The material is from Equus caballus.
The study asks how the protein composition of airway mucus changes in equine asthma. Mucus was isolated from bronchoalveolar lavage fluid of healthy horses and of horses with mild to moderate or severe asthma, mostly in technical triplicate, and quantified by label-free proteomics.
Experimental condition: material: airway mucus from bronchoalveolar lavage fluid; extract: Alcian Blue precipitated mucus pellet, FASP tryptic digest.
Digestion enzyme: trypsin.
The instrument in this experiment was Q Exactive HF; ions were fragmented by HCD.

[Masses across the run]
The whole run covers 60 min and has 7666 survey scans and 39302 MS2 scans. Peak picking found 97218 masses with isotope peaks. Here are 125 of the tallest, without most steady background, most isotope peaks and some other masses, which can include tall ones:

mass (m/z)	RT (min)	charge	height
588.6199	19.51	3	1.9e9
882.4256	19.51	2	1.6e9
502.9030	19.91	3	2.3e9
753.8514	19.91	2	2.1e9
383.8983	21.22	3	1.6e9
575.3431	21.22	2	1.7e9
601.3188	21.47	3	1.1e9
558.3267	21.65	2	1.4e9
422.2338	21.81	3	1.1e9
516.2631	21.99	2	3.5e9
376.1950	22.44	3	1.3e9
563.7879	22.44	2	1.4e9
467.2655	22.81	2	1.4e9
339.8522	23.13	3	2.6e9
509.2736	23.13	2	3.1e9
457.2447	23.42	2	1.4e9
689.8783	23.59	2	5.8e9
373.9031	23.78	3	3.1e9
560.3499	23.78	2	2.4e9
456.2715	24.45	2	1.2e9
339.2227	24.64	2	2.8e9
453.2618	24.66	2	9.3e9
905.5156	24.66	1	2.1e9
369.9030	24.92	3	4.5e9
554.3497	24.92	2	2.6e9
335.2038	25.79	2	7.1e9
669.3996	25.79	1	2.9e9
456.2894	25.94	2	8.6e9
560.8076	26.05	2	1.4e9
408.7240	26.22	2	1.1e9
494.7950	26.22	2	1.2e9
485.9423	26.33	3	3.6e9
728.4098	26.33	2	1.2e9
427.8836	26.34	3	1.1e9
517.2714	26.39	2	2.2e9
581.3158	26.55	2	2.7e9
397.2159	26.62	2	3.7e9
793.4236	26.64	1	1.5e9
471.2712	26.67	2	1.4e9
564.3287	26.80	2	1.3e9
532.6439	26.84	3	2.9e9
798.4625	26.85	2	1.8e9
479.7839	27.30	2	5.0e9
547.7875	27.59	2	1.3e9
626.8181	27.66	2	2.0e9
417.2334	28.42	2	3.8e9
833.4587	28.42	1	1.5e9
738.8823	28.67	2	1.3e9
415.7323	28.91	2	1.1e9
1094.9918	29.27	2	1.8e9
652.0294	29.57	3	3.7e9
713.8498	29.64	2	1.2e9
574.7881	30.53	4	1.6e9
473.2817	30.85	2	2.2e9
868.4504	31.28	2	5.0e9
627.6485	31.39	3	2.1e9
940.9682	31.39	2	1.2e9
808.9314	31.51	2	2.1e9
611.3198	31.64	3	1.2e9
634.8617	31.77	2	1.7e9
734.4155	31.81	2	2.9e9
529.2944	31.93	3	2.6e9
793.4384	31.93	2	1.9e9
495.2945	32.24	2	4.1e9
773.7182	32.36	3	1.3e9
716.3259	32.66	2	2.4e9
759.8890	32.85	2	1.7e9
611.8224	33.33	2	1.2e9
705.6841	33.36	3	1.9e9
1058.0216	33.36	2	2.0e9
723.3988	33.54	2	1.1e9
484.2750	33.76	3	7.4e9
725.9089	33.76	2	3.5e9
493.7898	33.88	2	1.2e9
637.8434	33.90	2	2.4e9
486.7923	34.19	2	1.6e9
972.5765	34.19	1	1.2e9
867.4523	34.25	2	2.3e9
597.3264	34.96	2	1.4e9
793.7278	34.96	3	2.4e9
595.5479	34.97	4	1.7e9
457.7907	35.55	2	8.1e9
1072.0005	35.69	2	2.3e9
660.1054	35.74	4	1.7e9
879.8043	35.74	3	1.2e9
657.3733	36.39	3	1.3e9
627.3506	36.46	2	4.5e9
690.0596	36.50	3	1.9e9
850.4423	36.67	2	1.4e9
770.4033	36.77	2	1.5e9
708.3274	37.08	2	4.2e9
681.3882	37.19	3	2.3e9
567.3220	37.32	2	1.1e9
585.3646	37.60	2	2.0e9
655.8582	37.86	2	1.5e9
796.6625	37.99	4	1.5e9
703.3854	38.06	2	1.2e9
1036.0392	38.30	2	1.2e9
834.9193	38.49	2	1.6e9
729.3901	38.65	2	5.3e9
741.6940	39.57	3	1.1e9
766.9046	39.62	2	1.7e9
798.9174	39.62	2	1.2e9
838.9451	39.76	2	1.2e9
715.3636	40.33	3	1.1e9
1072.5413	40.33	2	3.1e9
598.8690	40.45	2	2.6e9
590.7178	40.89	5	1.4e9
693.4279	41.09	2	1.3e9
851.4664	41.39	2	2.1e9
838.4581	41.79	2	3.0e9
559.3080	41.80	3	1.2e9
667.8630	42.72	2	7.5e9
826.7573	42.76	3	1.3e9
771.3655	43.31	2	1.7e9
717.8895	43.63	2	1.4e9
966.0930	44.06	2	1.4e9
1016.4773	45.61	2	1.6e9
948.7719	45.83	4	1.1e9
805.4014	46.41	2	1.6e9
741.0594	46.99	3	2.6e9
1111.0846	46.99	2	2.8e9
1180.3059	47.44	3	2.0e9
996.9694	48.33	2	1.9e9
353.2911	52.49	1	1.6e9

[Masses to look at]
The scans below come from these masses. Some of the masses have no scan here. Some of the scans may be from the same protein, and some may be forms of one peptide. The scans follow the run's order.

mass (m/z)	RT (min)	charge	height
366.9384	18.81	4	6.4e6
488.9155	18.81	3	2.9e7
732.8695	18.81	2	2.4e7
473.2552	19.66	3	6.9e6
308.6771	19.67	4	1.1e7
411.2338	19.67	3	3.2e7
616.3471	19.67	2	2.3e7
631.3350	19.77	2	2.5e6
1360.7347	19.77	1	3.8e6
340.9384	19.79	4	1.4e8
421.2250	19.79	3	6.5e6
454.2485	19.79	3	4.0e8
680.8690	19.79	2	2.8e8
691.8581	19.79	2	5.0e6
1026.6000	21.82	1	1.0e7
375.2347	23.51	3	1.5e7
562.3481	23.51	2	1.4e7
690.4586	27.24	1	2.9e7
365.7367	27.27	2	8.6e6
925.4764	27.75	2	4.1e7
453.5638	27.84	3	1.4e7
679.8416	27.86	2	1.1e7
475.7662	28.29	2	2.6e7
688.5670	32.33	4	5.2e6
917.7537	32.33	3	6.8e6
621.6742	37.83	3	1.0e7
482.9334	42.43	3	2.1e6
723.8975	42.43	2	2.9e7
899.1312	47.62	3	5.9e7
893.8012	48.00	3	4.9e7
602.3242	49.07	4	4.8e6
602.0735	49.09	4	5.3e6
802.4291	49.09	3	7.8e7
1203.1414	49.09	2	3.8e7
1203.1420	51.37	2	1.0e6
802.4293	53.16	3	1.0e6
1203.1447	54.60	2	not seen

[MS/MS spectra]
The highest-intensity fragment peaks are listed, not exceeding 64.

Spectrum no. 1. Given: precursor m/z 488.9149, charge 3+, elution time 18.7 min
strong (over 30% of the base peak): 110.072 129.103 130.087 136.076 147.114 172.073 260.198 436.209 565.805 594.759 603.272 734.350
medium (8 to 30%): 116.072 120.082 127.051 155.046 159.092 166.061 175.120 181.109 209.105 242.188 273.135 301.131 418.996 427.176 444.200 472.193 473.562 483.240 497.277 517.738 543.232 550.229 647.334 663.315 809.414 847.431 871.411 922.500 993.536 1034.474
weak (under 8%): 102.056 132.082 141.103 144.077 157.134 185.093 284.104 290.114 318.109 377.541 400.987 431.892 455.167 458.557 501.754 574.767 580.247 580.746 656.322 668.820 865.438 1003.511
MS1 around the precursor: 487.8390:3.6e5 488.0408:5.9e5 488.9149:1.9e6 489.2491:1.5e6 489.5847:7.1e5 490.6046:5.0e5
Fragment ions:
260.198 → y2
136.076 → immonium Y
110.072 → immonium H
147.114 → y1
129.103 → y1-18
603.272 → b10(2+)
130.087 → y1-17
172.073 → b2
565.805 → y9(2+)
594.759 → b10-17(2+)
301.131 → internal YH
993.536 → y8
155.046 → b2-17
497.277 → y8(2+)
209.105 → internal HA
809.414 → y6
242.188 → y2-18
550.229 → internal YRDD
472.193 → b4
647.334 → y10(2+)
922.500 → y7
483.240 → precursor-17(3+)
543.232 → b5
444.200 → a4
273.135 → internal YH-28
181.109 → internal HA-28
455.167 → b4-17
431.892 → y10(3+)
318.109 → b3-17
144.077 → a2
656.322 → b6
Candidate peptides:
1) GNYHAIYRDDLK [0.99]
Source protein: Protein S100-A8 (A0A9L0R7M6)

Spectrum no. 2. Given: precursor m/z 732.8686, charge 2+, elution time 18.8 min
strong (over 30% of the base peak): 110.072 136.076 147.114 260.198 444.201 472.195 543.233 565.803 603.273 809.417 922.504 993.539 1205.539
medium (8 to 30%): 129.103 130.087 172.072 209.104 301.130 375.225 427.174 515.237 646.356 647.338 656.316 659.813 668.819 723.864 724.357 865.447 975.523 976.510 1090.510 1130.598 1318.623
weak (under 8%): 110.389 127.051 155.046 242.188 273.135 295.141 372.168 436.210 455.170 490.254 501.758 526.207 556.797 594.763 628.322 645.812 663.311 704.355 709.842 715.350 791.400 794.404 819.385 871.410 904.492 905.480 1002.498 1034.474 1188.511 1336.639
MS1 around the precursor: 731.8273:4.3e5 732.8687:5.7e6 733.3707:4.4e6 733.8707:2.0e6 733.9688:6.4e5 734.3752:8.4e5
Same neutral mass as scan 1, in a different charge state and at about the same time. The peaks in common include scan 1's b10(2+), y1, y2, y6, y7, y8, y9(2+) and y10(2+).
Fragment ions:
993.539 → y8
110.072 → immonium H
603.273 → b10(2+)
260.198 → y2
1205.539 → b10
922.504 → y7
136.076 → immonium Y
565.803 → y9(2+)
472.195 → b4
543.233 → b5
444.201 → a4
147.114 → y1
809.417 → y6
1130.598 → y9
724.357 → precursor-17(2+)
129.103 → y1-18
172.072 → b2
647.338 → y10(2+)
723.864 → precursor-18(2+)
659.813 → b11(2+)
130.087 → y1-17
656.316 → b6
515.237 → a5
209.104 → internal HA
1318.623 → b11
646.356 → y5
1090.510 → b9
976.510 → y8-17
301.130 → internal YH
975.523 → y8-18
375.225 → y3
273.135 → internal YH-28
628.322 → a6
704.355 → y11(2+)
819.385 → b7
155.046 → b2-17
904.492 → y7-18
526.207 → b5-17
905.480 → y7-17
556.797 → y9-18(2+)
1188.511 → b10-17
242.188 → y2-18
490.254 → y4
455.170 → b4-17
372.168 → internal YHA
594.763 → b10-17(2+)
Candidate peptides:
1) GNYHAIYRDDLK [0.99]
Source protein: Protein S100-A8 (A0A9L0R7M6)

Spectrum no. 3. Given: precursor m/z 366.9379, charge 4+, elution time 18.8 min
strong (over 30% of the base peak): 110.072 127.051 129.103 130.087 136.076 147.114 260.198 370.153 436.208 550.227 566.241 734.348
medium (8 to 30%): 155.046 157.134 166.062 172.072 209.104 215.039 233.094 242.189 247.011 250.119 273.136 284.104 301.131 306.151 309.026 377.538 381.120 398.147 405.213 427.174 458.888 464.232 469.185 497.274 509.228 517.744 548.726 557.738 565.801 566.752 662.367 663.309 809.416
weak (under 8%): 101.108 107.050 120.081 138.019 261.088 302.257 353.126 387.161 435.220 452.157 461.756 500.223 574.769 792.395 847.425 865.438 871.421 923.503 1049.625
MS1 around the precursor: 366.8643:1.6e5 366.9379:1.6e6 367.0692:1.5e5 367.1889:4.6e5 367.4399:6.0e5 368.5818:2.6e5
Same neutral mass as scan 2, in a different charge state and at about the same time. Recurring here: that scan's b2, y1, y2, y6 and y9(2+).
Fragment ions:
260.198 → y2
147.114 → y1
129.103 → y1-18
110.072 → immonium H
130.087 → y1-17
136.076 → immonium Y
550.227 → internal YRDD
497.274 → y8(2+)
377.538 → y9(3+)
405.213 → y6(2+)
155.046 → b2-17
809.416 → y6
565.801 → y9(2+)
172.072 → b2
242.189 → y2-18
387.161 → internal RDD
792.395 → y6-17
101.108 → immonium K
461.756 → y7(2+)
Candidate peptides:
1) GNYHAIYRDDLK [0.99]
Source protein: Protein S100-A8 (A0A9L0R7M6)

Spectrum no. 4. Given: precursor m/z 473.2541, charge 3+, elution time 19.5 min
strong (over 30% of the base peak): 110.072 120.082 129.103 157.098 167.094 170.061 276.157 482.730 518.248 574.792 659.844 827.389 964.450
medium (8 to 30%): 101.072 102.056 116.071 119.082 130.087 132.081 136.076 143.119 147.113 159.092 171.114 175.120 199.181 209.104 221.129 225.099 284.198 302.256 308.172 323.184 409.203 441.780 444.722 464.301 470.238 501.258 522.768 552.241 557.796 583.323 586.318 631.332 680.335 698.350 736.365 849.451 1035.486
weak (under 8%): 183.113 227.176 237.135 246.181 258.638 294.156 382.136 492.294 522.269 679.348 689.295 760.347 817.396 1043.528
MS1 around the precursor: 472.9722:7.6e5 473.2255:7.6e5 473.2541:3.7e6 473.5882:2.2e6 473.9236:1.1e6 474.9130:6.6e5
Fragment ions:
110.072 → immonium H
659.844 → y11(2+)
129.103 → a2
482.730 → y7(2+)
518.248 → y8(2+)
574.792 → y9(2+)
157.098 → b2
964.450 → y7
827.389 → y6
276.157 → y2
284.198 → internal GLL
143.119 → internal GL-28
1035.486 → y8
470.238 → y3
631.332 → y10(2+)
171.114 → internal GL
680.335 → y5-18
209.104 → internal AH
583.323 → y4
698.350 → y5
308.172 → internal IH[+57.0215]
552.241 → internal EDIH[+57.0215]
323.184 → internal H[+57.0215]K
199.181 → internal LL-28
102.056 → immonium E
227.176 → internal LL
382.136 → internal HED
Candidate peptides:
1) VGLLAHEDIH[+57.0215]KE [0.70]
Source protein: Protein S100-A8 (A0A9L0R7M6), if the peptide is right

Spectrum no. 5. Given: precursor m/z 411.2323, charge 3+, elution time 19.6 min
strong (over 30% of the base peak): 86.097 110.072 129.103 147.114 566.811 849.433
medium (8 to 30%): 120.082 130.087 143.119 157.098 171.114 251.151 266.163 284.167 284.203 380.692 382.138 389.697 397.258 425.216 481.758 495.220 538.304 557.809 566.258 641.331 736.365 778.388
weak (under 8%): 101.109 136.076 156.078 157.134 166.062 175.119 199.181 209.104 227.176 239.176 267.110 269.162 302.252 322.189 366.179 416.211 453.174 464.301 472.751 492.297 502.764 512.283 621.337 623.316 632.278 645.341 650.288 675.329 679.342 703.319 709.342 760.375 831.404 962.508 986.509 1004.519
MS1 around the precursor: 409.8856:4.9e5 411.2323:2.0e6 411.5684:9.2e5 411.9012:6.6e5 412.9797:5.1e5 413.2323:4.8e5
Fragment ions:
86.097 → immonium L/I
110.072 → immonium H
849.433 → y7
129.103 → a2
566.811 → y10(2+)
147.114 → y1
143.119 → internal GL-28
389.697 → y6(2+)
778.388 → y6
481.758 → y8(2+)
171.114 → internal GL
425.216 → y7(2+)
130.087 → y1-17
397.258 → y3
157.098 → b2
641.331 → y5
251.151 → internal IH
557.809 → y10-18(2+)
495.220 → internal HEDI
538.304 → y9(2+)
382.138 → internal HED
266.163 → y2-18
380.692 → y6-18(2+)
623.316 → y5-18
962.508 → y8
199.181 → internal LL-28
453.174 → internal AHED
760.375 → y6-18
416.211 → y7-18(2+)
209.104 → internal AH
512.283 → y4
101.109 → immonium K
227.176 → internal LL
472.751 → y8-18(2+)
267.110 → internal HE
322.189 → internal LAH
366.179 → internal DIH
Candidate peptides:
1) VGLLAHEDIHK [0.99]
Source protein: Protein S100-A8 (A0A9L0R7M6)

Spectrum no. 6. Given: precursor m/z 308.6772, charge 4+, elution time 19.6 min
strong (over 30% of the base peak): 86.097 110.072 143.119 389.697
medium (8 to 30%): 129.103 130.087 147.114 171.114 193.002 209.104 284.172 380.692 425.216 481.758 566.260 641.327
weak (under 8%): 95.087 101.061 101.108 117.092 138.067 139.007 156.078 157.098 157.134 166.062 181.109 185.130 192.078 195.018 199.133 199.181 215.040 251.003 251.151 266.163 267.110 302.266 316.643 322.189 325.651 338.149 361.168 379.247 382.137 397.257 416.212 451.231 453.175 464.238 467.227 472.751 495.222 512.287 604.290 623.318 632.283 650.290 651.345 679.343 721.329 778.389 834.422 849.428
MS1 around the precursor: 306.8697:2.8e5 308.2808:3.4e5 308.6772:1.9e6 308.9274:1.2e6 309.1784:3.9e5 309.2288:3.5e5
The same neutral mass as scan 5, in a different charge state and at about the same time. The peaks in common include that scan's y3, y4, y5, y6, y6(2+), y7, y7(2+) and y8(2+).
Fragment ions:
86.097 → immonium L/I
143.119 → internal GL-28
110.072 → immonium H
389.697 → y6(2+)
425.216 → y7(2+)
129.103 → a2
481.758 → y8(2+)
380.692 → y6-18(2+)
147.114 → y1
641.327 → y5
130.087 → y1-17
209.104 → internal AH
284.172 → y2
171.114 → internal GL
157.134 → internal LA-28
382.137 → internal HED
495.222 → internal HEDI
778.389 → y6
397.257 → y3
322.189 → internal LAH
251.151 → internal IH
266.163 → y2-18
453.175 → internal AHED
623.318 → y5-18
416.212 → y7-18(2+)
181.109 → internal AH-28
472.751 → y8-18(2+)
185.130 → internal LA
267.110 → internal HE
512.287 → y4
199.133 → y3(2+)
101.108 → immonium K
451.231 → internal LAHE
338.149 → internal AHE
849.428 → y7
157.098 → b2
379.247 → y3-18
Candidate peptides:
1) VGLLAHEDIHK [0.99]
Source protein: Protein S100-A8 (A0A9L0R7M6)

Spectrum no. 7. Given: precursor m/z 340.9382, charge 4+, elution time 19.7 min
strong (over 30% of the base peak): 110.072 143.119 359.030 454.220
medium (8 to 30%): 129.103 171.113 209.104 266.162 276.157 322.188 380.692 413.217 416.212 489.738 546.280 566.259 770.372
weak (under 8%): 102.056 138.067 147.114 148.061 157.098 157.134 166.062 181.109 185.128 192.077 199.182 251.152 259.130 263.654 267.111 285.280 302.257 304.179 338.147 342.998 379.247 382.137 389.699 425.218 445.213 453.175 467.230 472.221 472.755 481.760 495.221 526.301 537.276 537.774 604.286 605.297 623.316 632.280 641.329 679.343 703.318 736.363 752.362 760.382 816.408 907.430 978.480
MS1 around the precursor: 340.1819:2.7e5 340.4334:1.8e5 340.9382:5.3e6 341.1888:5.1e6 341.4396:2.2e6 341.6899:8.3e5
Compared with scan 6, the neutral mass is about 129.04 Da heavier. Recurring here: scan 6's b2. Shifted by that mass, divided by the ion's charge: that scan's y1 to 276.157 (y2 here), y2 to 413.217 (y3 here), y3 to 526.301 (y4 here), y3(2+) to 263.654 (y4(2+) here), y4 to 641.329 (y5 here).
Fragment ions:
454.220 → y7(2+)
110.072 → immonium H
129.103 → a2
489.738 → y8(2+)
546.280 → y9(2+)
276.157 → y2
770.372 → y6
413.217 → y3
322.188 → internal LAH
495.221 → internal HEDI
382.137 → internal HED
623.316 → y5-18
526.301 → y4
641.329 → y5
263.654 → y4(2+)
907.430 → y7
453.175 → internal AHED
259.130 → y2-17
379.247 → internal IHK
445.213 → y7-18(2+)
752.362 → y6-18
102.056 → immonium E
157.098 → b2
148.061 → y1
537.774 → y9-18(2+) iso1
537.276 → y9-18(2+)
338.147 → internal AHE
Candidate peptides:
1) VGLLAHEDIHKE [0.99]
Source protein: Protein S100-A8 (A0A9L0R7M6)

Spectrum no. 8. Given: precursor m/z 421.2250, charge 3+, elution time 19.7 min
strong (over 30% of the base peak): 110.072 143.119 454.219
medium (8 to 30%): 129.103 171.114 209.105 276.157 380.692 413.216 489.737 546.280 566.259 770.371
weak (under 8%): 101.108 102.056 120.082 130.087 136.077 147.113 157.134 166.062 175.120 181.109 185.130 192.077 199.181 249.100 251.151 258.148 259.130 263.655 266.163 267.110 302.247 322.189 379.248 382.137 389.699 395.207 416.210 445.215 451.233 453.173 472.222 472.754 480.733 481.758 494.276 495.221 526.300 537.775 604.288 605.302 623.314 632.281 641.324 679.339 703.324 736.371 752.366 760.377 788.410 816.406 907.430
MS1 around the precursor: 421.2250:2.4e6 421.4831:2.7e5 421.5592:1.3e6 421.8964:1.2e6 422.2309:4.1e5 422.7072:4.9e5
Relative to scan 7, this peptide measures about 99.07 Da lighter. The two peak together, so the shorter may have broken off the longer in the ion source. Shared peaks include scan 7's y4, y4(2+), y5, y6, y7, y7(2+), y8(2+) and y9(2+).
Fragment ions:
143.119 → a2
454.219 → y7(2+)
110.072 → immonium H
489.737 → y8(2+)
546.280 → y9(2+)
276.157 → y2
171.114 → b2
209.105 → internal AH
770.371 → y6
413.216 → y3
322.189 → internal LAH
495.221 → internal HEDI
623.314 → y5-18
157.134 → internal LA-28
526.300 → y4
382.137 → internal HED
266.163 → internal HK
907.430 → y7
641.324 → y5
267.110 → internal HE
102.056 → immonium E
251.151 → internal IH
185.130 → internal LA
259.130 → y2-17
263.655 → y4(2+)
181.109 → internal AH-28
453.173 → internal AHED
249.100 → internal HE-18
445.215 → y7-18(2+)
379.248 → internal IHK
395.207 → y3-18
752.366 → y6-18
480.733 → y8-18(2+)
494.276 → internal DIHK
258.148 → y2-18
101.108 → immonium K
736.371 → b7
451.233 → internal LAHE
Candidate peptides:
1) GLLAHEDIHKE [0.99]
Source protein: Protein S100-A8 (A0A9L0R7M6)

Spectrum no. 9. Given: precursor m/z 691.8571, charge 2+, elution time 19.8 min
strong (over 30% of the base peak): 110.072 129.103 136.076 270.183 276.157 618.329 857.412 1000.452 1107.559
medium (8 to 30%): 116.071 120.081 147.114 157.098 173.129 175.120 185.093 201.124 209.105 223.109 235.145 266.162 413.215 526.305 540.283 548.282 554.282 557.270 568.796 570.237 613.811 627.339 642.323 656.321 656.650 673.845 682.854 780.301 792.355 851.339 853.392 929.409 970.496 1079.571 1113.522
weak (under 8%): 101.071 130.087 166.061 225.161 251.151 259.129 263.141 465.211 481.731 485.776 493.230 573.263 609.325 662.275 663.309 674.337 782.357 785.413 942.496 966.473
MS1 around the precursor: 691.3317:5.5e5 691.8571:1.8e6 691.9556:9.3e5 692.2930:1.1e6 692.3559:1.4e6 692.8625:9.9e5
Compared with scan 7, this peptide measures about 21.98 Da heavier. Recurring here: scan 7's b2, y2, y3 and y4. Shifted by that mass, divided by the ion's charge: that scan's y5 to 663.309, y6 to 792.355, y7 to 929.409, y7(2+) to 465.211, y9(2+) to 557.270.
Fragment ions:
618.329 → b11(2+)
129.103 → a2
857.412 → b8
110.072 → immonium H
276.157 → y2
1107.559 → b10
1000.452 → y8
270.183 → b3
970.496 → b9
929.409 → y7
682.854 → precursor-18(2+)
642.323 → y11(2+)
557.270 → y9(2+)
413.215 → y3
1113.522 → y9
554.282 → b10(2+)
266.162 → internal HK
1079.571 → a10
157.098 → b2
526.305 → y4
209.105 → internal AH
792.355 → y6
613.811 → y10(2+)
609.325 → b11-18(2+)
251.151 → internal IH
663.309 → y5
259.129 → y2-17
465.211 → y7(2+)
Candidate peptides:
1) VGLLAHEDIHKE, carrying a sodium ion in place of a proton (+21.982 Da) at an undetermined site [0.90]
Source protein: Protein S100-A8 (A0A9L0R7M6)

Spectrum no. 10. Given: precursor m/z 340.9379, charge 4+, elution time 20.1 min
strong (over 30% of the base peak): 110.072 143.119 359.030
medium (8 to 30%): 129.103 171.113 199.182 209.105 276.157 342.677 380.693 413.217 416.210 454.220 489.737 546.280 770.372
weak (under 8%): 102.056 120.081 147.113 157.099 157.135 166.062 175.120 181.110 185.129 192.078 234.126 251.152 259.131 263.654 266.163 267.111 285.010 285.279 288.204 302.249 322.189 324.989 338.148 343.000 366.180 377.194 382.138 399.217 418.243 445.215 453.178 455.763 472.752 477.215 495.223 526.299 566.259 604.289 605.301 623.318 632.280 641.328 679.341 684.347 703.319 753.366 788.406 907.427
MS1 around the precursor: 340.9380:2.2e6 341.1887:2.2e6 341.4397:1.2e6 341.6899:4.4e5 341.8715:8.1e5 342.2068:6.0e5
The same precursor as scan 7 and at about the same time. Recurring here: scan 7's y4, y4(2+), y5, y6, y7, y7(2+), y8(2+) and y9(2+).
Fragment ions:
110.072 → immonium H
454.220 → y7(2+)
129.103 → a2
276.157 → y2
489.737 → y8(2+)
546.280 → y9(2+)
770.372 → y6
413.217 → y3
382.138 → internal HED
322.189 → internal LAH
495.223 → internal HEDI
526.299 → y4
641.328 → y5
453.178 → internal AHED
259.131 → y2-17
623.318 → y5-18
907.427 → y7
263.654 → y4(2+)
102.056 → immonium E
366.180 → internal DIH
338.148 → internal AHE
445.215 → y7-18(2+)
157.099 → b2
Candidate peptides:
1) VGLLAHEDIHKE [0.99]
Source protein: Protein S100-A8 (A0A9L0R7M6)

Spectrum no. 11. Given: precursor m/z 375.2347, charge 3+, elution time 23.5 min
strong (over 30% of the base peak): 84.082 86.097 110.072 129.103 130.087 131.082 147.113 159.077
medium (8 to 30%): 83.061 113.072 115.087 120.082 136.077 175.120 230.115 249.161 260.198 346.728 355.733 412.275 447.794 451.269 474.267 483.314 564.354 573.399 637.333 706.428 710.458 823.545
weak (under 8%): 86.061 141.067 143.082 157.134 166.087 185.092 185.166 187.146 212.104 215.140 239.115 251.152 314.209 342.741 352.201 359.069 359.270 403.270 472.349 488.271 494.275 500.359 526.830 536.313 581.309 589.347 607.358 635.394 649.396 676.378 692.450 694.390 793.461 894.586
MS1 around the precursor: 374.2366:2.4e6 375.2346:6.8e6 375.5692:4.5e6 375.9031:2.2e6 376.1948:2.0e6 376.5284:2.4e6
Fragment ions:
86.097 → immonium L/I
131.082 → a2
147.113 → y1
159.077 → b2
130.087 → y1-17
129.103 → y1-18
110.072 → immonium H
84.082 → immonium K-17
230.115 → b3
355.733 → y6(2+)
260.198 → y2
710.458 → y6
573.399 → y5
447.794 → y8(2+)
412.275 → y7(2+)
451.269 → internal HTLV
483.314 → y9(2+)
346.728 → y6-18(2+)
115.087 → internal AA-28
823.545 → y7
251.152 → internal LH
526.830 → y10(2+)
143.082 → internal AA
239.115 → internal HT
141.067 → b2-18
352.201 → internal LHT
692.450 → y6-18
472.349 → y4
359.270 → y3
215.140 → internal TL
403.270 → y7-18(2+)
894.586 → y8
212.104 → b3-18
187.146 → internal TL-28
314.209 → internal TLV
Candidate peptides:
1) ASAALHTLVLK [0.99]
Source protein: Leucine rich alpha-2-glycoprotein 1 (LRG1, A0A9L0T558)

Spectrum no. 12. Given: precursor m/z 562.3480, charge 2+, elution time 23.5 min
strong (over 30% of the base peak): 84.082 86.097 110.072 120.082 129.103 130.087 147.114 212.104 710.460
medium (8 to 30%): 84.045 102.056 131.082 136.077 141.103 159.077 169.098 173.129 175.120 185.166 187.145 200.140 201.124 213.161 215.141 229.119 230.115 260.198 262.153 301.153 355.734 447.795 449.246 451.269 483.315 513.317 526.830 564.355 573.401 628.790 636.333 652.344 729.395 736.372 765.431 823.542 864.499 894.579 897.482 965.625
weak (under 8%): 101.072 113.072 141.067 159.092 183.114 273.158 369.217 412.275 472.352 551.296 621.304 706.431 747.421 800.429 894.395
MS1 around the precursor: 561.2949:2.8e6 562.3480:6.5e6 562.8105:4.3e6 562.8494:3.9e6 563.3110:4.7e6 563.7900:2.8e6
Same neutral mass as scan 11, at another charge and at about the same time. Shared peaks include scan 11's y6, y6(2+), y7, y7(2+), y8, y8(2+), y9(2+) and y10(2+).
Fragment ions:
86.097 → immonium L/I
147.114 → y1
129.103 → y1-18
110.072 → immonium H
84.082 → immonium K-17
710.460 → y6
212.104 → b3-18
130.087 → y1-17
230.115 → b3
260.198 → y2
185.166 → internal LV-28
159.077 → b2
301.153 → b4
131.082 → a2
864.499 → b9
823.542 → y7
526.830 → y10(2+)
483.315 → y9(2+)
573.401 → y5
894.579 → y8
187.145 → internal TL-28
765.431 → b8
215.141 → internal TL
447.795 → y8(2+)
355.734 → y6(2+)
213.161 → internal LV
965.625 → y9
451.269 → internal HTLV
652.344 → b7
747.421 → b8-18
412.275 → y7(2+)
551.296 → b6
273.158 → a4
141.067 → b2-18
472.352 → y4
Candidate peptides:
1) ASAALHTLVLK [0.99]
Source protein: Leucine rich alpha-2-glycoprotein 1 (LRG1, A0A9L0T558)

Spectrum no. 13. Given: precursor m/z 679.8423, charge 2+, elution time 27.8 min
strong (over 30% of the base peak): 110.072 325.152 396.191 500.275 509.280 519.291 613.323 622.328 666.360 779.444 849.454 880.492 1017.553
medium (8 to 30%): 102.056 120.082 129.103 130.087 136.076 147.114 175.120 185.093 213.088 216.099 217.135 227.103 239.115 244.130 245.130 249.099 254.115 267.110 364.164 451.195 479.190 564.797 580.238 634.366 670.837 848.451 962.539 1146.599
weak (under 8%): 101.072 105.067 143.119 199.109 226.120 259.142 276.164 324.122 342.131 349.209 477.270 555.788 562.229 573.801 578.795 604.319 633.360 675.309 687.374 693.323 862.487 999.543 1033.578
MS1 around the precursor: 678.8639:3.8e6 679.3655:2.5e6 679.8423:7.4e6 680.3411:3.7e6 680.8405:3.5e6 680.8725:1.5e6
Fragment ions:
880.492 → y8
622.328 → y11(2+)
110.072 → immonium H
779.444 → y7
509.280 → y9(2+)
666.360 → y6
500.275 → y9-18(2+)
613.323 → y11-18(2+)
1017.553 → y9
519.291 → y5
670.837 → precursor-18(2+)
175.120 → y1
120.082 → immonium F
185.093 → a2
239.115 → internal HT
267.110 → internal EH
102.056 → immonium E
213.088 → b2
1146.599 → y10
451.195 → a4
580.238 → b5
479.190 → b4
364.164 → internal PEH
564.797 → y10-18(2+)
244.130 → internal GSV
249.099 → internal EH-18
227.103 → internal PE
342.131 → b3
226.120 → internal GSV-18
324.122 → b3-18
199.109 → internal PE-28
562.229 → b5-18
675.309 → b6-18
259.142 → y2-17
573.801 → y10(2+)
693.323 → b6
862.487 → y8-18
999.543 → y9-18
Candidate peptides:
1) DPEHTLFGSVTR [0.99]
Source protein: Complement C1s subcomponent (C1S, A0A9L0SXE9)

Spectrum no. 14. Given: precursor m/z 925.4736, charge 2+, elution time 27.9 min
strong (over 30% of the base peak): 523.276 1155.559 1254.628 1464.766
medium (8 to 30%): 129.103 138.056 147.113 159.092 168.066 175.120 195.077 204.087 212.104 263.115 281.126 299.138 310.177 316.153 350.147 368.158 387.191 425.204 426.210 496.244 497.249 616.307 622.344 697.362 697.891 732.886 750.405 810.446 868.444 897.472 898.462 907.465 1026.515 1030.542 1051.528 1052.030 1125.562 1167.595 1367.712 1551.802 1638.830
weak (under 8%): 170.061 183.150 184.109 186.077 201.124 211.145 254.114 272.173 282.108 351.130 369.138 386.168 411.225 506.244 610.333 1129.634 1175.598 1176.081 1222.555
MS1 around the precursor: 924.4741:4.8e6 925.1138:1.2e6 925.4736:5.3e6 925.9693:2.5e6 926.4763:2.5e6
Fragment ions:
1464.766 → y12
523.276 → y4
1155.559 → y9
1254.628 → y10
212.104 → b2
1551.802 → y13
368.158 → b4-18
1026.515 → y8
897.472 → y7
281.126 → b3-18
622.344 → y5
732.886 → y12(2+)
1638.830 → y14
750.405 → y6
1367.712 → y11
868.444 → y15(2+)
299.138 → b3
175.120 → y1
195.077 → b2-17
386.168 → b4
184.109 → a2
183.150 → internal PI-28
506.244 → y4-17
282.108 → b3-17
211.145 → internal PI
369.138 → b4-17
Candidate peptides:
1) NPSSPIVEEFQVPHNR [0.90]
Source protein: Complement C1s subcomponent (C1S, A0A9L0SXE9)

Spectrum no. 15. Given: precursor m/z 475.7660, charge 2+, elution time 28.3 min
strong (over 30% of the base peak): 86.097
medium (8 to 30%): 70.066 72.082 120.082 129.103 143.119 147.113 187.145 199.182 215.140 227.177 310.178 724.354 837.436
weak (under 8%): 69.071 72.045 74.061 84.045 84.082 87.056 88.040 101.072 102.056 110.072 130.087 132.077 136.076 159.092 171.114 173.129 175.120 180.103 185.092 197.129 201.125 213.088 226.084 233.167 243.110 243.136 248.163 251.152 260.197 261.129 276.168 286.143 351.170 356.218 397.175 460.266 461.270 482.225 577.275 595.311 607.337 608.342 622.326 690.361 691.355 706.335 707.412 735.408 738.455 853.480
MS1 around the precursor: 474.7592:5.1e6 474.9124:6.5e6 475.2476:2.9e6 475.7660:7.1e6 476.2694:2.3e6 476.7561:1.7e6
Fragment ions:
86.097 → immonium L/I
199.182 → a2
724.354 → y6
143.119 → internal LG-28
310.178 → y2
227.177 → b2
129.103 → y1-18
147.113 → y1
837.436 → y7
215.140 → internal LE-28
136.076 → immonium Y
595.311 → y5
102.056 → immonium E
84.082 → immonium K-17
171.114 → internal LG
482.225 → y4
130.087 → y1-17
243.136 → internal LE
84.045 → immonium E-18
88.040 → immonium D
356.218 → b3
286.143 → internal LGD
Candidate peptides:
1) ILELGDYK [0.99]
Source protein: Cadherin-1 (CDH1, F6Y0D9)

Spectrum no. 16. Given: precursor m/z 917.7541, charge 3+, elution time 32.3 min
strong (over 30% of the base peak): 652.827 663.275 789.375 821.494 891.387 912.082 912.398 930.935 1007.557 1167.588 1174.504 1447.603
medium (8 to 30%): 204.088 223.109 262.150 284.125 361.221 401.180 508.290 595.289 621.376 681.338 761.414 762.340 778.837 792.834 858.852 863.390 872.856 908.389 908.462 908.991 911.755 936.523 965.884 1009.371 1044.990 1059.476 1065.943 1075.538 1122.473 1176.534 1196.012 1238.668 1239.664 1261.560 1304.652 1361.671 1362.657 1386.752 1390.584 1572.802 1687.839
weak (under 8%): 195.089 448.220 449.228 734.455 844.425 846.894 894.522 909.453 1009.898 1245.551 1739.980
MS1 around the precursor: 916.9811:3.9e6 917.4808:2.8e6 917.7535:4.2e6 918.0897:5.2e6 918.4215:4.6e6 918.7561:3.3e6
Fragment ions:
1167.588 → y10
891.387 → b7
1007.557 → y9
912.082 → precursor-17(3+)
1447.603 → b13
1174.504 → b10
930.935 → y17(2+)
663.275 → b5
821.494 → y7
652.827 → y11(2+)
789.375 → y14(2+)
936.523 → y8
911.755 → precursor-18(3+)
401.180 → b3
508.290 → y4
1390.584 → b12
681.338 → y12(2+)
792.834 → b14(2+)
762.340 → b6
1361.671 → y12
262.150 → y2
965.884 → b17(2+)
872.856 → b15(2+)
1122.473 → b20(2+)
1044.990 → y19(2+)
1304.652 → y11
621.376 → y5
284.125 → internal PAD
1065.943 → b19(2+)
361.221 → y3
1059.476 → b9
863.390 → a7
1196.012 → b21(2+)
846.894 → y15(2+)
734.455 → y6
195.089 → internal GH
1245.551 → b22(2+)
Candidate peptides:
1) REDFDVEPADSEGHC[+57.0215]ADSLIFVSR [0.99]
Source protein: Complement C1s subcomponent (C1S, A0A9L0SXE9)

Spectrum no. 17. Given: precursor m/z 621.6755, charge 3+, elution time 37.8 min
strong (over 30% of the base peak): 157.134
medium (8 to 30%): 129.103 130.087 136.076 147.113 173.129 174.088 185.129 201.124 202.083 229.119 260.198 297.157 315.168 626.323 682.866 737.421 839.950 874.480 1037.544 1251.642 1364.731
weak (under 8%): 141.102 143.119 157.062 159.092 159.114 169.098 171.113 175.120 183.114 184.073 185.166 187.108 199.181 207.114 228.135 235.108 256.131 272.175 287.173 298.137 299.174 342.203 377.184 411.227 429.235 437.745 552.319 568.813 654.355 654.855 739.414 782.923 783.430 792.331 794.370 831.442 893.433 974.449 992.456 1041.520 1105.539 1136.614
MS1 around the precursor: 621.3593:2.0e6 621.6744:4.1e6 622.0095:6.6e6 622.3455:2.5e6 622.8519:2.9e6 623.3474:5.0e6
Fragment ions:
157.134 → a2
185.129 → b2
315.168 → internal INS
1037.544 → y8
1251.642 → y10
147.113 → y1
201.124 → internal SL
202.083 → internal NS
874.480 → y7
173.129 → internal SL-28
129.103 → y1-18
737.421 → y6
136.076 → immonium Y
260.198 → y2
130.087 → y1-17
297.157 → internal INS-18
682.866 → y11(2+)
1364.731 → y11
626.323 → y10(2+)
229.119 → internal ID
174.088 → internal NS-28
839.950 → y14(2+)
1136.614 → y9
739.414 → y12(2+)
228.135 → internal IN
783.430 → y13(2+) iso1
342.203 → internal LID
183.114 → internal SL-18
831.442 → y14-17(2+)
782.923 → y13(2+)
184.073 → internal NS-18
299.174 → b3
568.813 → y9(2+)
437.745 → y7(2+)
429.235 → y7-17(2+)
Candidate peptides:
1) AINSLIDVYHNYSLLK [0.99]
Source protein: Protein S100-A8 (A0A9L0R7M6)

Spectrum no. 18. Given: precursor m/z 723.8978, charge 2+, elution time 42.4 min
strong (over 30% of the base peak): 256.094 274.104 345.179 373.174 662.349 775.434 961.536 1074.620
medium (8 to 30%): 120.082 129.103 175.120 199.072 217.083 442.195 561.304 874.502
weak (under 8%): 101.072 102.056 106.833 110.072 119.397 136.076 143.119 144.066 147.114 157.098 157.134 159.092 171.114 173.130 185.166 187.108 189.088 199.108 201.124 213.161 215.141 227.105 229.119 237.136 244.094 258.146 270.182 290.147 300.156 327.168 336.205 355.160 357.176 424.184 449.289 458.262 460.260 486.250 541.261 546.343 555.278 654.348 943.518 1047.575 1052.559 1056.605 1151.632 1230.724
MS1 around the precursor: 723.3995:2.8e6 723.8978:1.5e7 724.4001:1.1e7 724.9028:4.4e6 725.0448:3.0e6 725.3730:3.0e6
Fragment ions:
961.536 → y9
1074.620 → y10
775.434 → y7
256.094 → b3-18
373.174 → b4
274.104 → b3
345.179 → a4
662.349 → y6
874.502 → y8
175.120 → y1
129.103 → internal GV-28
217.083 → b2
561.304 → y5
199.072 → b2-18
258.146 → internal TGV
189.088 → a2
143.119 → internal GL-28
201.124 → internal IS
171.114 → internal GL
173.130 → internal IS-28
654.348 → b7-18
215.141 → internal LT
1056.605 → y10-18
185.166 → internal VI-28
355.160 → b4-18
229.119 → internal LD
187.108 → internal SV
213.161 → internal VI
555.278 → b6-18
943.518 → y9-18
157.098 → internal GV
290.147 → y2
270.182 → internal GVI
Candidate peptides:
1) DTGVISVLTTGLDR [0.99]
Source protein: Cadherin-1 (CDH1, F6Y0D9)

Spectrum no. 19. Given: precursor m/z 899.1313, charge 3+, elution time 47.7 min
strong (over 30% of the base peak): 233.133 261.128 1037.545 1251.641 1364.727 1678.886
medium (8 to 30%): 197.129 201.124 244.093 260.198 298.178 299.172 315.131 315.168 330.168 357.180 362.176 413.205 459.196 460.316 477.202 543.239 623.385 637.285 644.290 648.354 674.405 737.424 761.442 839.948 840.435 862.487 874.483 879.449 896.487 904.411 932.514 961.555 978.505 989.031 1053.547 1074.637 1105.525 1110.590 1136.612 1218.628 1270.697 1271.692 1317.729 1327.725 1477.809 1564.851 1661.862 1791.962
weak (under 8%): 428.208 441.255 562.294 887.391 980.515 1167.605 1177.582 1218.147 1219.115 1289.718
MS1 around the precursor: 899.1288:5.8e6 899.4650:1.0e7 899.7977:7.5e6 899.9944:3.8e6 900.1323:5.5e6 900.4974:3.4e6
Against scan 17, the neutral mass is about 832.37 Da heavier. Shared peaks include that scan's y2, y6, y7, y8, y9, y10, y11 and y14(2+).
Fragment ions:
233.133 → a2
261.128 → b2
1251.641 → y10
1364.727 → y11
1678.886 → y14
1037.545 → y8
197.129 → b2-64
477.202 → b4
874.483 → y7
1136.612 → y9
1564.851 → y13
362.176 → b3
737.424 → y6
1477.809 → y12
260.198 → y2
839.948 → y14(2+)
904.411 → b8
1053.547 → y18(2+)
201.124 → internal SL
315.131 → internal ENA
989.031 → y17(2+)
244.093 → internal EN
357.180 → internal LEN
413.205 → b4-64
1791.962 → y15
459.196 → b4-18
460.316 → y4
896.487 → y15(2+)
315.168 → internal INS
623.385 → y5
299.172 → internal NAI
330.168 → internal LTD
298.178 → b3-64
1661.862 → y14-17
980.515 → y17-17(2+)
887.391 → b8-17
1167.605 → y20(2+)
Candidate peptides:
1) M[+15.9949]LTDLENAINSLIDVYHNYSLLK [0.99]
Source protein: Protein S100-A8 (A0A9L0R7M6)

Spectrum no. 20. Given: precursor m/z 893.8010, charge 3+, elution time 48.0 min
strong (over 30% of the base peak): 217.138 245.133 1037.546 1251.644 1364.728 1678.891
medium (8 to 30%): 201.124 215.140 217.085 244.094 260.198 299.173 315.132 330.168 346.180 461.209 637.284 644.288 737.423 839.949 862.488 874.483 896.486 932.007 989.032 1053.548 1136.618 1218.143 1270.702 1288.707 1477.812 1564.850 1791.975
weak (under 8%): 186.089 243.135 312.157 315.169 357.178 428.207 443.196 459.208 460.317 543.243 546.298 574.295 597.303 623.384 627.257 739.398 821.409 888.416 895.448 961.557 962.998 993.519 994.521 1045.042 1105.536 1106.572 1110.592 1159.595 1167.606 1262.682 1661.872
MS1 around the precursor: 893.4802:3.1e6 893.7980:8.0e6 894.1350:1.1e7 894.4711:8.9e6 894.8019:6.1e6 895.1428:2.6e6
Against scan 19, the neutral mass is about 15.99 Da lighter. Shared peaks include that scan's y13, y14, y14(2+), y15, y15(2+), y17(2+), y18(2+) and y20(2+). Shifted by that mass: that scan's b2 to 245.133, b3 to 346.180, b4 to 461.209, b8 to 888.416.
Fragment ions:
217.138 → a2
1251.644 → y10
245.133 → b2
1364.728 → y11
1678.891 → y14
1037.546 → y8
874.483 → y7
330.168 → internal LTD
461.209 → b4
1564.850 → y13
1136.618 → y9
896.486 → y15(2+)
737.423 → y6
1053.548 → y18(2+)
839.949 → y14(2+)
1477.812 → y12
217.085 → internal TD
989.032 → y17(2+)
346.180 → b3
260.198 → y2
315.132 → internal ENA
1218.143 → y21(2+)
299.173 → internal NAI
244.094 → internal EN
215.140 → internal LT
1791.975 → y15
201.124 → internal SL
932.007 → y16(2+)
315.169 → internal INS
357.178 → internal LEN
312.157 → internal LTD-18
546.298 → a5
243.135 → internal LE
1661.872 → y14-17
1045.042 → y18-17(2+)
460.317 → y4
1167.606 → y20(2+)
186.089 → internal NA
888.416 → b8
459.208 → internal TDLE
443.196 → b4-18
574.295 → b5
623.384 → y5
Candidate peptides:
1) MLTDLENAINSLIDVYHNYSLLK [0.99]
Source protein: Protein S100-A8 (A0A9L0R7M6)

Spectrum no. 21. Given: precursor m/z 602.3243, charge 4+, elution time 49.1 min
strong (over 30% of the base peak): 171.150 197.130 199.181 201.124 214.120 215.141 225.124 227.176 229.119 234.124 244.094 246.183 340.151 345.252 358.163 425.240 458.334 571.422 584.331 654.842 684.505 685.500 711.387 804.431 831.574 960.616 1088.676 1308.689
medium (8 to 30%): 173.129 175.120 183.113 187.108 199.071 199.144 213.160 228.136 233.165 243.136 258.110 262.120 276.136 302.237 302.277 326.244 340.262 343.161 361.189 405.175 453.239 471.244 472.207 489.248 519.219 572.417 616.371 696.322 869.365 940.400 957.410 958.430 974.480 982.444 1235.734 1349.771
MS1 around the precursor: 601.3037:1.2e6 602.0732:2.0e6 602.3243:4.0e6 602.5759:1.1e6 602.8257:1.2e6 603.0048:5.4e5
Fragment ions:
571.422 → y5
960.616 → y8
458.334 → y4
201.124 → internal LD-28
831.574 → y7
684.505 → y6
340.151 → b3-18
246.183 → y2
244.094 → internal NE
171.150 → internal VV-28
358.163 → b3
1088.676 → y9
345.252 → y3
214.120 → internal VN
225.124 → b2-18
215.141 → a2
227.176 → internal LI
234.124 → internal NF-28
229.119 → internal LD
199.181 → internal LI-28
276.136 → internal FQ
326.244 → internal ILV
262.120 → internal NF
696.322 → b6-18
471.244 → b4
199.144 → internal VV
343.161 → internal DIN
213.160 → internal LV
1235.734 → y10
869.365 → b8-17
258.110 → internal QE
1349.771 → y11
957.410 → b9
405.175 → internal FQE
453.239 → b4-18
173.129 → y3(2+)
472.207 → internal DINE
243.136 → b2
940.400 → b9-17
519.219 → internal NFQE
340.262 → internal LIL
228.136 → internal IN
489.248 → internal VNFQ
361.189 → internal VNF
Candidate peptides:
1) ELDINEDGAVNFQEFLILVVK selected as M+1 [0.98]
Source protein: Protein S100-A8 (A0A9L0R7M6)

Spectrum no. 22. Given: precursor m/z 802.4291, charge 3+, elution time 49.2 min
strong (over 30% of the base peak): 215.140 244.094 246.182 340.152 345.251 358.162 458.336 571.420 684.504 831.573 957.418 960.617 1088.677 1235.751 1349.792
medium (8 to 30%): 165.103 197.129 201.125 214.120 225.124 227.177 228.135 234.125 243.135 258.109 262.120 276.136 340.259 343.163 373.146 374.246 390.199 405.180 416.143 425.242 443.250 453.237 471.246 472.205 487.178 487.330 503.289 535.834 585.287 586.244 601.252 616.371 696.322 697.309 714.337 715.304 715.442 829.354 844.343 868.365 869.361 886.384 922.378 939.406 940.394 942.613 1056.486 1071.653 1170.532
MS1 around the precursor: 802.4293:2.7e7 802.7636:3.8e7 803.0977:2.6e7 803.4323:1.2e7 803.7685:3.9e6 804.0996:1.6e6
Fragment ions:
960.617 → y8
831.573 → y7
1088.677 → y9
458.336 → y4
215.140 → a2
246.182 → y2
571.420 → y5
957.418 → b9
340.152 → b3-18
358.162 → b3
345.251 → y3
1349.792 → y11
684.504 → y6
244.094 → internal NE
1235.751 → y10
234.125 → internal NF-28
940.394 → b9-17
276.136 → internal FQ
1071.653 → y9-17
1056.486 → b10
225.124 → b2-18
472.205 → internal DINE
214.120 → internal VN
886.384 → b8
262.120 → internal NF
939.406 → b9-18
696.322 → b6-18
258.109 → internal QE
714.337 → b6
1170.532 → b11
405.180 → internal FQE
697.309 → b6-17
503.289 → internal EFLI
343.163 → internal DIN
869.361 → b8-17
227.177 → internal LI
868.365 → b8-18
374.246 → internal FLI
453.237 → b4-18
585.287 → b5
243.135 → b2
416.143 → internal NEDG
471.246 → b4
228.135 → internal IN
535.834 → y9-18(2+)
942.613 → y8-18
487.330 → internal FLIL
443.250 → a4
829.354 → b7
340.259 → internal LIL
Candidate peptides:
1) ELDINEDGAVNFQEFLILVVK [0.99]
Source protein: Protein S100-A8 (A0A9L0R7M6)

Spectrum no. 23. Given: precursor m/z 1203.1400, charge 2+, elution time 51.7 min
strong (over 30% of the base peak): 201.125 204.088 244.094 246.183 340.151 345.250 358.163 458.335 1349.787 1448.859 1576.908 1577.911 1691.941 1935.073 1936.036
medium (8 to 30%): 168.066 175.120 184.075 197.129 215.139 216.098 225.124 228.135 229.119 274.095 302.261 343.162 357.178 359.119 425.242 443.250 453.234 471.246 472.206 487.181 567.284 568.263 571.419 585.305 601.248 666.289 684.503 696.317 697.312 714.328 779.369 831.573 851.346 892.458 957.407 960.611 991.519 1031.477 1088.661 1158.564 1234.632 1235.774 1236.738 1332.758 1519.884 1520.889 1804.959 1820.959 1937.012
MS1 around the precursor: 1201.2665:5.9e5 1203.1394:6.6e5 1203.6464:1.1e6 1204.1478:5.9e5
Same neutral mass as scan 22, in a different charge state, but 3 min later. Shared peaks include scan 22's y3, y4, y5, y6, y7, y8, y9 and y11.
Fragment ions:
1349.787 → y11
358.163 → b3
340.151 → b3-18
1448.859 → y12
458.335 → y4
1691.941 → y15
1577.911 → y14 iso1
1576.908 → y14
345.250 → y3
246.183 → y2
244.094 → internal NE
201.125 → internal LD-28
443.250 → a4
571.419 → y5
1088.661 → y9
1820.959 → y16
225.124 → b2-18
453.234 → b4-18
215.139 → a2
472.206 → internal DINE
1520.889 → y13 iso1
228.135 → internal IN
359.119 → internal NED
229.119 → internal LD
684.503 → y6
831.573 → y7
343.162 → internal DIN
714.328 → b6
568.263 → b5-17
697.312 → b6-17
957.407 → b9
1519.884 → y13
696.317 → b6-18
471.246 → b4
357.178 → internal INE
1332.758 → y11-17
960.611 → y8
216.098 → internal NE-28
567.284 → b5-18
Candidate peptides:
1) ELDINEDGAVNFQEFLILVVK [0.99]
Source protein: Protein S100-A8 (A0A9L0R7M6)

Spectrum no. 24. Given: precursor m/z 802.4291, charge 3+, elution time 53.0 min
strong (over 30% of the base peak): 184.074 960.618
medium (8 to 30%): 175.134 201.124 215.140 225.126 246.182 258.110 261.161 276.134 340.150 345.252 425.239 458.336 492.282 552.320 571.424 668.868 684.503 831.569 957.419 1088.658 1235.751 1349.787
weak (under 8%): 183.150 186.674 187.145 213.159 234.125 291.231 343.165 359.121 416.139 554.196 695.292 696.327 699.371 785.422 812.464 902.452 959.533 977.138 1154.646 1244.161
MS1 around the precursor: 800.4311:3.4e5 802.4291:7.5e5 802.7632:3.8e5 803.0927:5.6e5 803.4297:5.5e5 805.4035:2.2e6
The same precursor as scan 22, but 4 min later. The peaks in common include that scan's y3, y4, y5, y6, y7, y8, y10 and y11.
Fragment ions:
960.618 → y8
831.569 → y7
246.182 → y2
215.140 → a2
458.336 → y4
957.419 → b9
571.424 → y5
276.134 → internal FQ
225.126 → b2-18
684.503 → y6
1349.787 → y11
1235.751 → y10
340.150 → b3-18
345.252 → y3
258.110 → internal QE
261.161 → internal FL
359.121 → internal NED
696.327 → b6-18
343.165 → internal DIN
416.139 → internal NEDG
213.159 → internal LV
Candidate peptides:
1) ELDINEDGAVNFQEFLILVVK [0.99]
Source protein: Protein S100-A8 (A0A9L0R7M6)

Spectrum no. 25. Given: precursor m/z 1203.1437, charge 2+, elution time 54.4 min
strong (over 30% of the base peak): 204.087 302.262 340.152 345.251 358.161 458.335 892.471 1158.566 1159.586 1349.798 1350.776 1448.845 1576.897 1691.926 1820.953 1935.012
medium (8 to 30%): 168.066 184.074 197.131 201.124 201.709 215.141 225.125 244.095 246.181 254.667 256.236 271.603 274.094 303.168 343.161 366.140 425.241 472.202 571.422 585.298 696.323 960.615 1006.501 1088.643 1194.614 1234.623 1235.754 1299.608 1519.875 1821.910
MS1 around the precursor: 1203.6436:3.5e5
Same neutral mass as scan 22, at another charge, but 5 min later. Shared peaks include scan 22's b5, y2, y3, y4, y5, y8, y10 and y11.
Fragment ions:
1349.798 → y11
358.161 → b3
458.335 → y4
1448.845 → y12
1691.926 → y15
340.152 → b3-18
1576.897 → y14
1935.012 → y17
345.251 → y3
1820.953 → y16
246.181 → y2
215.141 → a2
1235.754 → y10
960.615 → y8
225.125 → b2-18
244.095 → internal NE
696.323 → b6-18
571.422 → y5
1519.875 → y13
1194.614 → precursor-17(2+)
472.202 → internal DINE
343.161 → internal DIN
1299.608 → b12-18
585.298 → b5
Candidate peptides:
1) ELDINEDGAVNFQEFLILVVK [0.99]
Source protein: Protein S100-A8 (A0A9L0R7M6)

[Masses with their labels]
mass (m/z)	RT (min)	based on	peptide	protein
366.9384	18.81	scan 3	GNYHAIYRDDLK	Protein S100-A8 (A0A9L0R7M6)
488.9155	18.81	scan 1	GNYHAIYRDDLK	Protein S100-A8 (A0A9L0R7M6)
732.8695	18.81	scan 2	GNYHAIYRDDLK	Protein S100-A8 (A0A9L0R7M6)
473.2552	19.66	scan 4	VGLLAHEDIH[+57.0215]KE (uncertain)	Protein S100-A8 (A0A9L0R7M6), if the peptide is right
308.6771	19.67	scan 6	VGLLAHEDIHK	Protein S100-A8 (A0A9L0R7M6)
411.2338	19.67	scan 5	VGLLAHEDIHK	Protein S100-A8 (A0A9L0R7M6)
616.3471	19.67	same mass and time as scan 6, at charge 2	VGLLAHEDIHK	Protein S100-A8 (A0A9L0R7M6)
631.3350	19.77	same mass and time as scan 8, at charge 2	GLLAHEDIHKE	Protein S100-A8 (A0A9L0R7M6)
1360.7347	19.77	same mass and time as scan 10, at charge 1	VGLLAHEDIHKE	Protein S100-A8 (A0A9L0R7M6)
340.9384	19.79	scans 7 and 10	VGLLAHEDIHKE	Protein S100-A8 (A0A9L0R7M6)
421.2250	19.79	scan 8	GLLAHEDIHKE	Protein S100-A8 (A0A9L0R7M6)
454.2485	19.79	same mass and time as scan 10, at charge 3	VGLLAHEDIHKE	Protein S100-A8 (A0A9L0R7M6)
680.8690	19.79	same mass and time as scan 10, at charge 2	VGLLAHEDIHKE	Protein S100-A8 (A0A9L0R7M6)
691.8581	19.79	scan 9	VGLLAHEDIHKE with a sodium ion in place of a proton (+21.982 Da) (unlocalised)	Protein S100-A8 (A0A9L0R7M6)
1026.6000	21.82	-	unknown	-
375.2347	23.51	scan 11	ASAALHTLVLK	LRG1
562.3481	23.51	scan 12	ASAALHTLVLK	LRG1
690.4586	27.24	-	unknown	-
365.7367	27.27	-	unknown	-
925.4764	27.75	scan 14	NPSSPIVEEFQVPHNR	C1S
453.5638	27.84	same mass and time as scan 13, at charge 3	DPEHTLFGSVTR	C1S
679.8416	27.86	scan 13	DPEHTLFGSVTR	C1S
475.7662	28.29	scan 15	ILELGDYK	CDH1
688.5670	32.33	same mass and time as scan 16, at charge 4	REDFDVEPADSEGHC[+57.0215]ADSLIFVSR	C1S
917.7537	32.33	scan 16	REDFDVEPADSEGHC[+57.0215]ADSLIFVSR	C1S
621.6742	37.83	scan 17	AINSLIDVYHNYSLLK	Protein S100-A8 (A0A9L0R7M6)
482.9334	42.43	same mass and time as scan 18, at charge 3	DTGVISVLTTGLDR	CDH1
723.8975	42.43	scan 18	DTGVISVLTTGLDR	CDH1
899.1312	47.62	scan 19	M[+15.9949]LTDLENAINSLIDVYHNYSLLK	Protein S100-A8 (A0A9L0R7M6)
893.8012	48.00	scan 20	MLTDLENAINSLIDVYHNYSLLK	Protein S100-A8 (A0A9L0R7M6)
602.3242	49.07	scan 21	ELDINEDGAVNFQEFLILVVK selected as M+1	Protein S100-A8 (A0A9L0R7M6)
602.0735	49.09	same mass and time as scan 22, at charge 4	ELDINEDGAVNFQEFLILVVK	Protein S100-A8 (A0A9L0R7M6)
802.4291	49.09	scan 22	ELDINEDGAVNFQEFLILVVK	Protein S100-A8 (A0A9L0R7M6)
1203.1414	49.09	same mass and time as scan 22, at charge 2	ELDINEDGAVNFQEFLILVVK	Protein S100-A8 (A0A9L0R7M6)
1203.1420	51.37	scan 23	ELDINEDGAVNFQEFLILVVK	Protein S100-A8 (A0A9L0R7M6)
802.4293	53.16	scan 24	ELDINEDGAVNFQEFLILVVK	Protein S100-A8 (A0A9L0R7M6)
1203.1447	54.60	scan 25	ELDINEDGAVNFQEFLILVVK	Protein S100-A8 (A0A9L0R7M6)

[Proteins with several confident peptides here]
- Scans 1, 2, 3, 5, 6, 7, 8, 9, 10, 17, 19, 20, 21, 22, 23, 24 and 25: 7 peptides of Protein S100-A8 (A0A9L0R7M6). These scans cover residues 143-177 and 199-231 of its 231 residues. Scan 4 may belong here too.
- Scans 13, 14 and 16: 3 peptides of Complement C1s subcomponent (C1S, A0A9L0SXE9). These scans cover residues 111-126, 241-264 and 393-404 of its 710 residues.
- Scans 15 and 18: 2 peptides of Cadherin-1 (CDH1, F6Y0D9). These scans cover residues 323-336 and 658-665 of its 911 residues.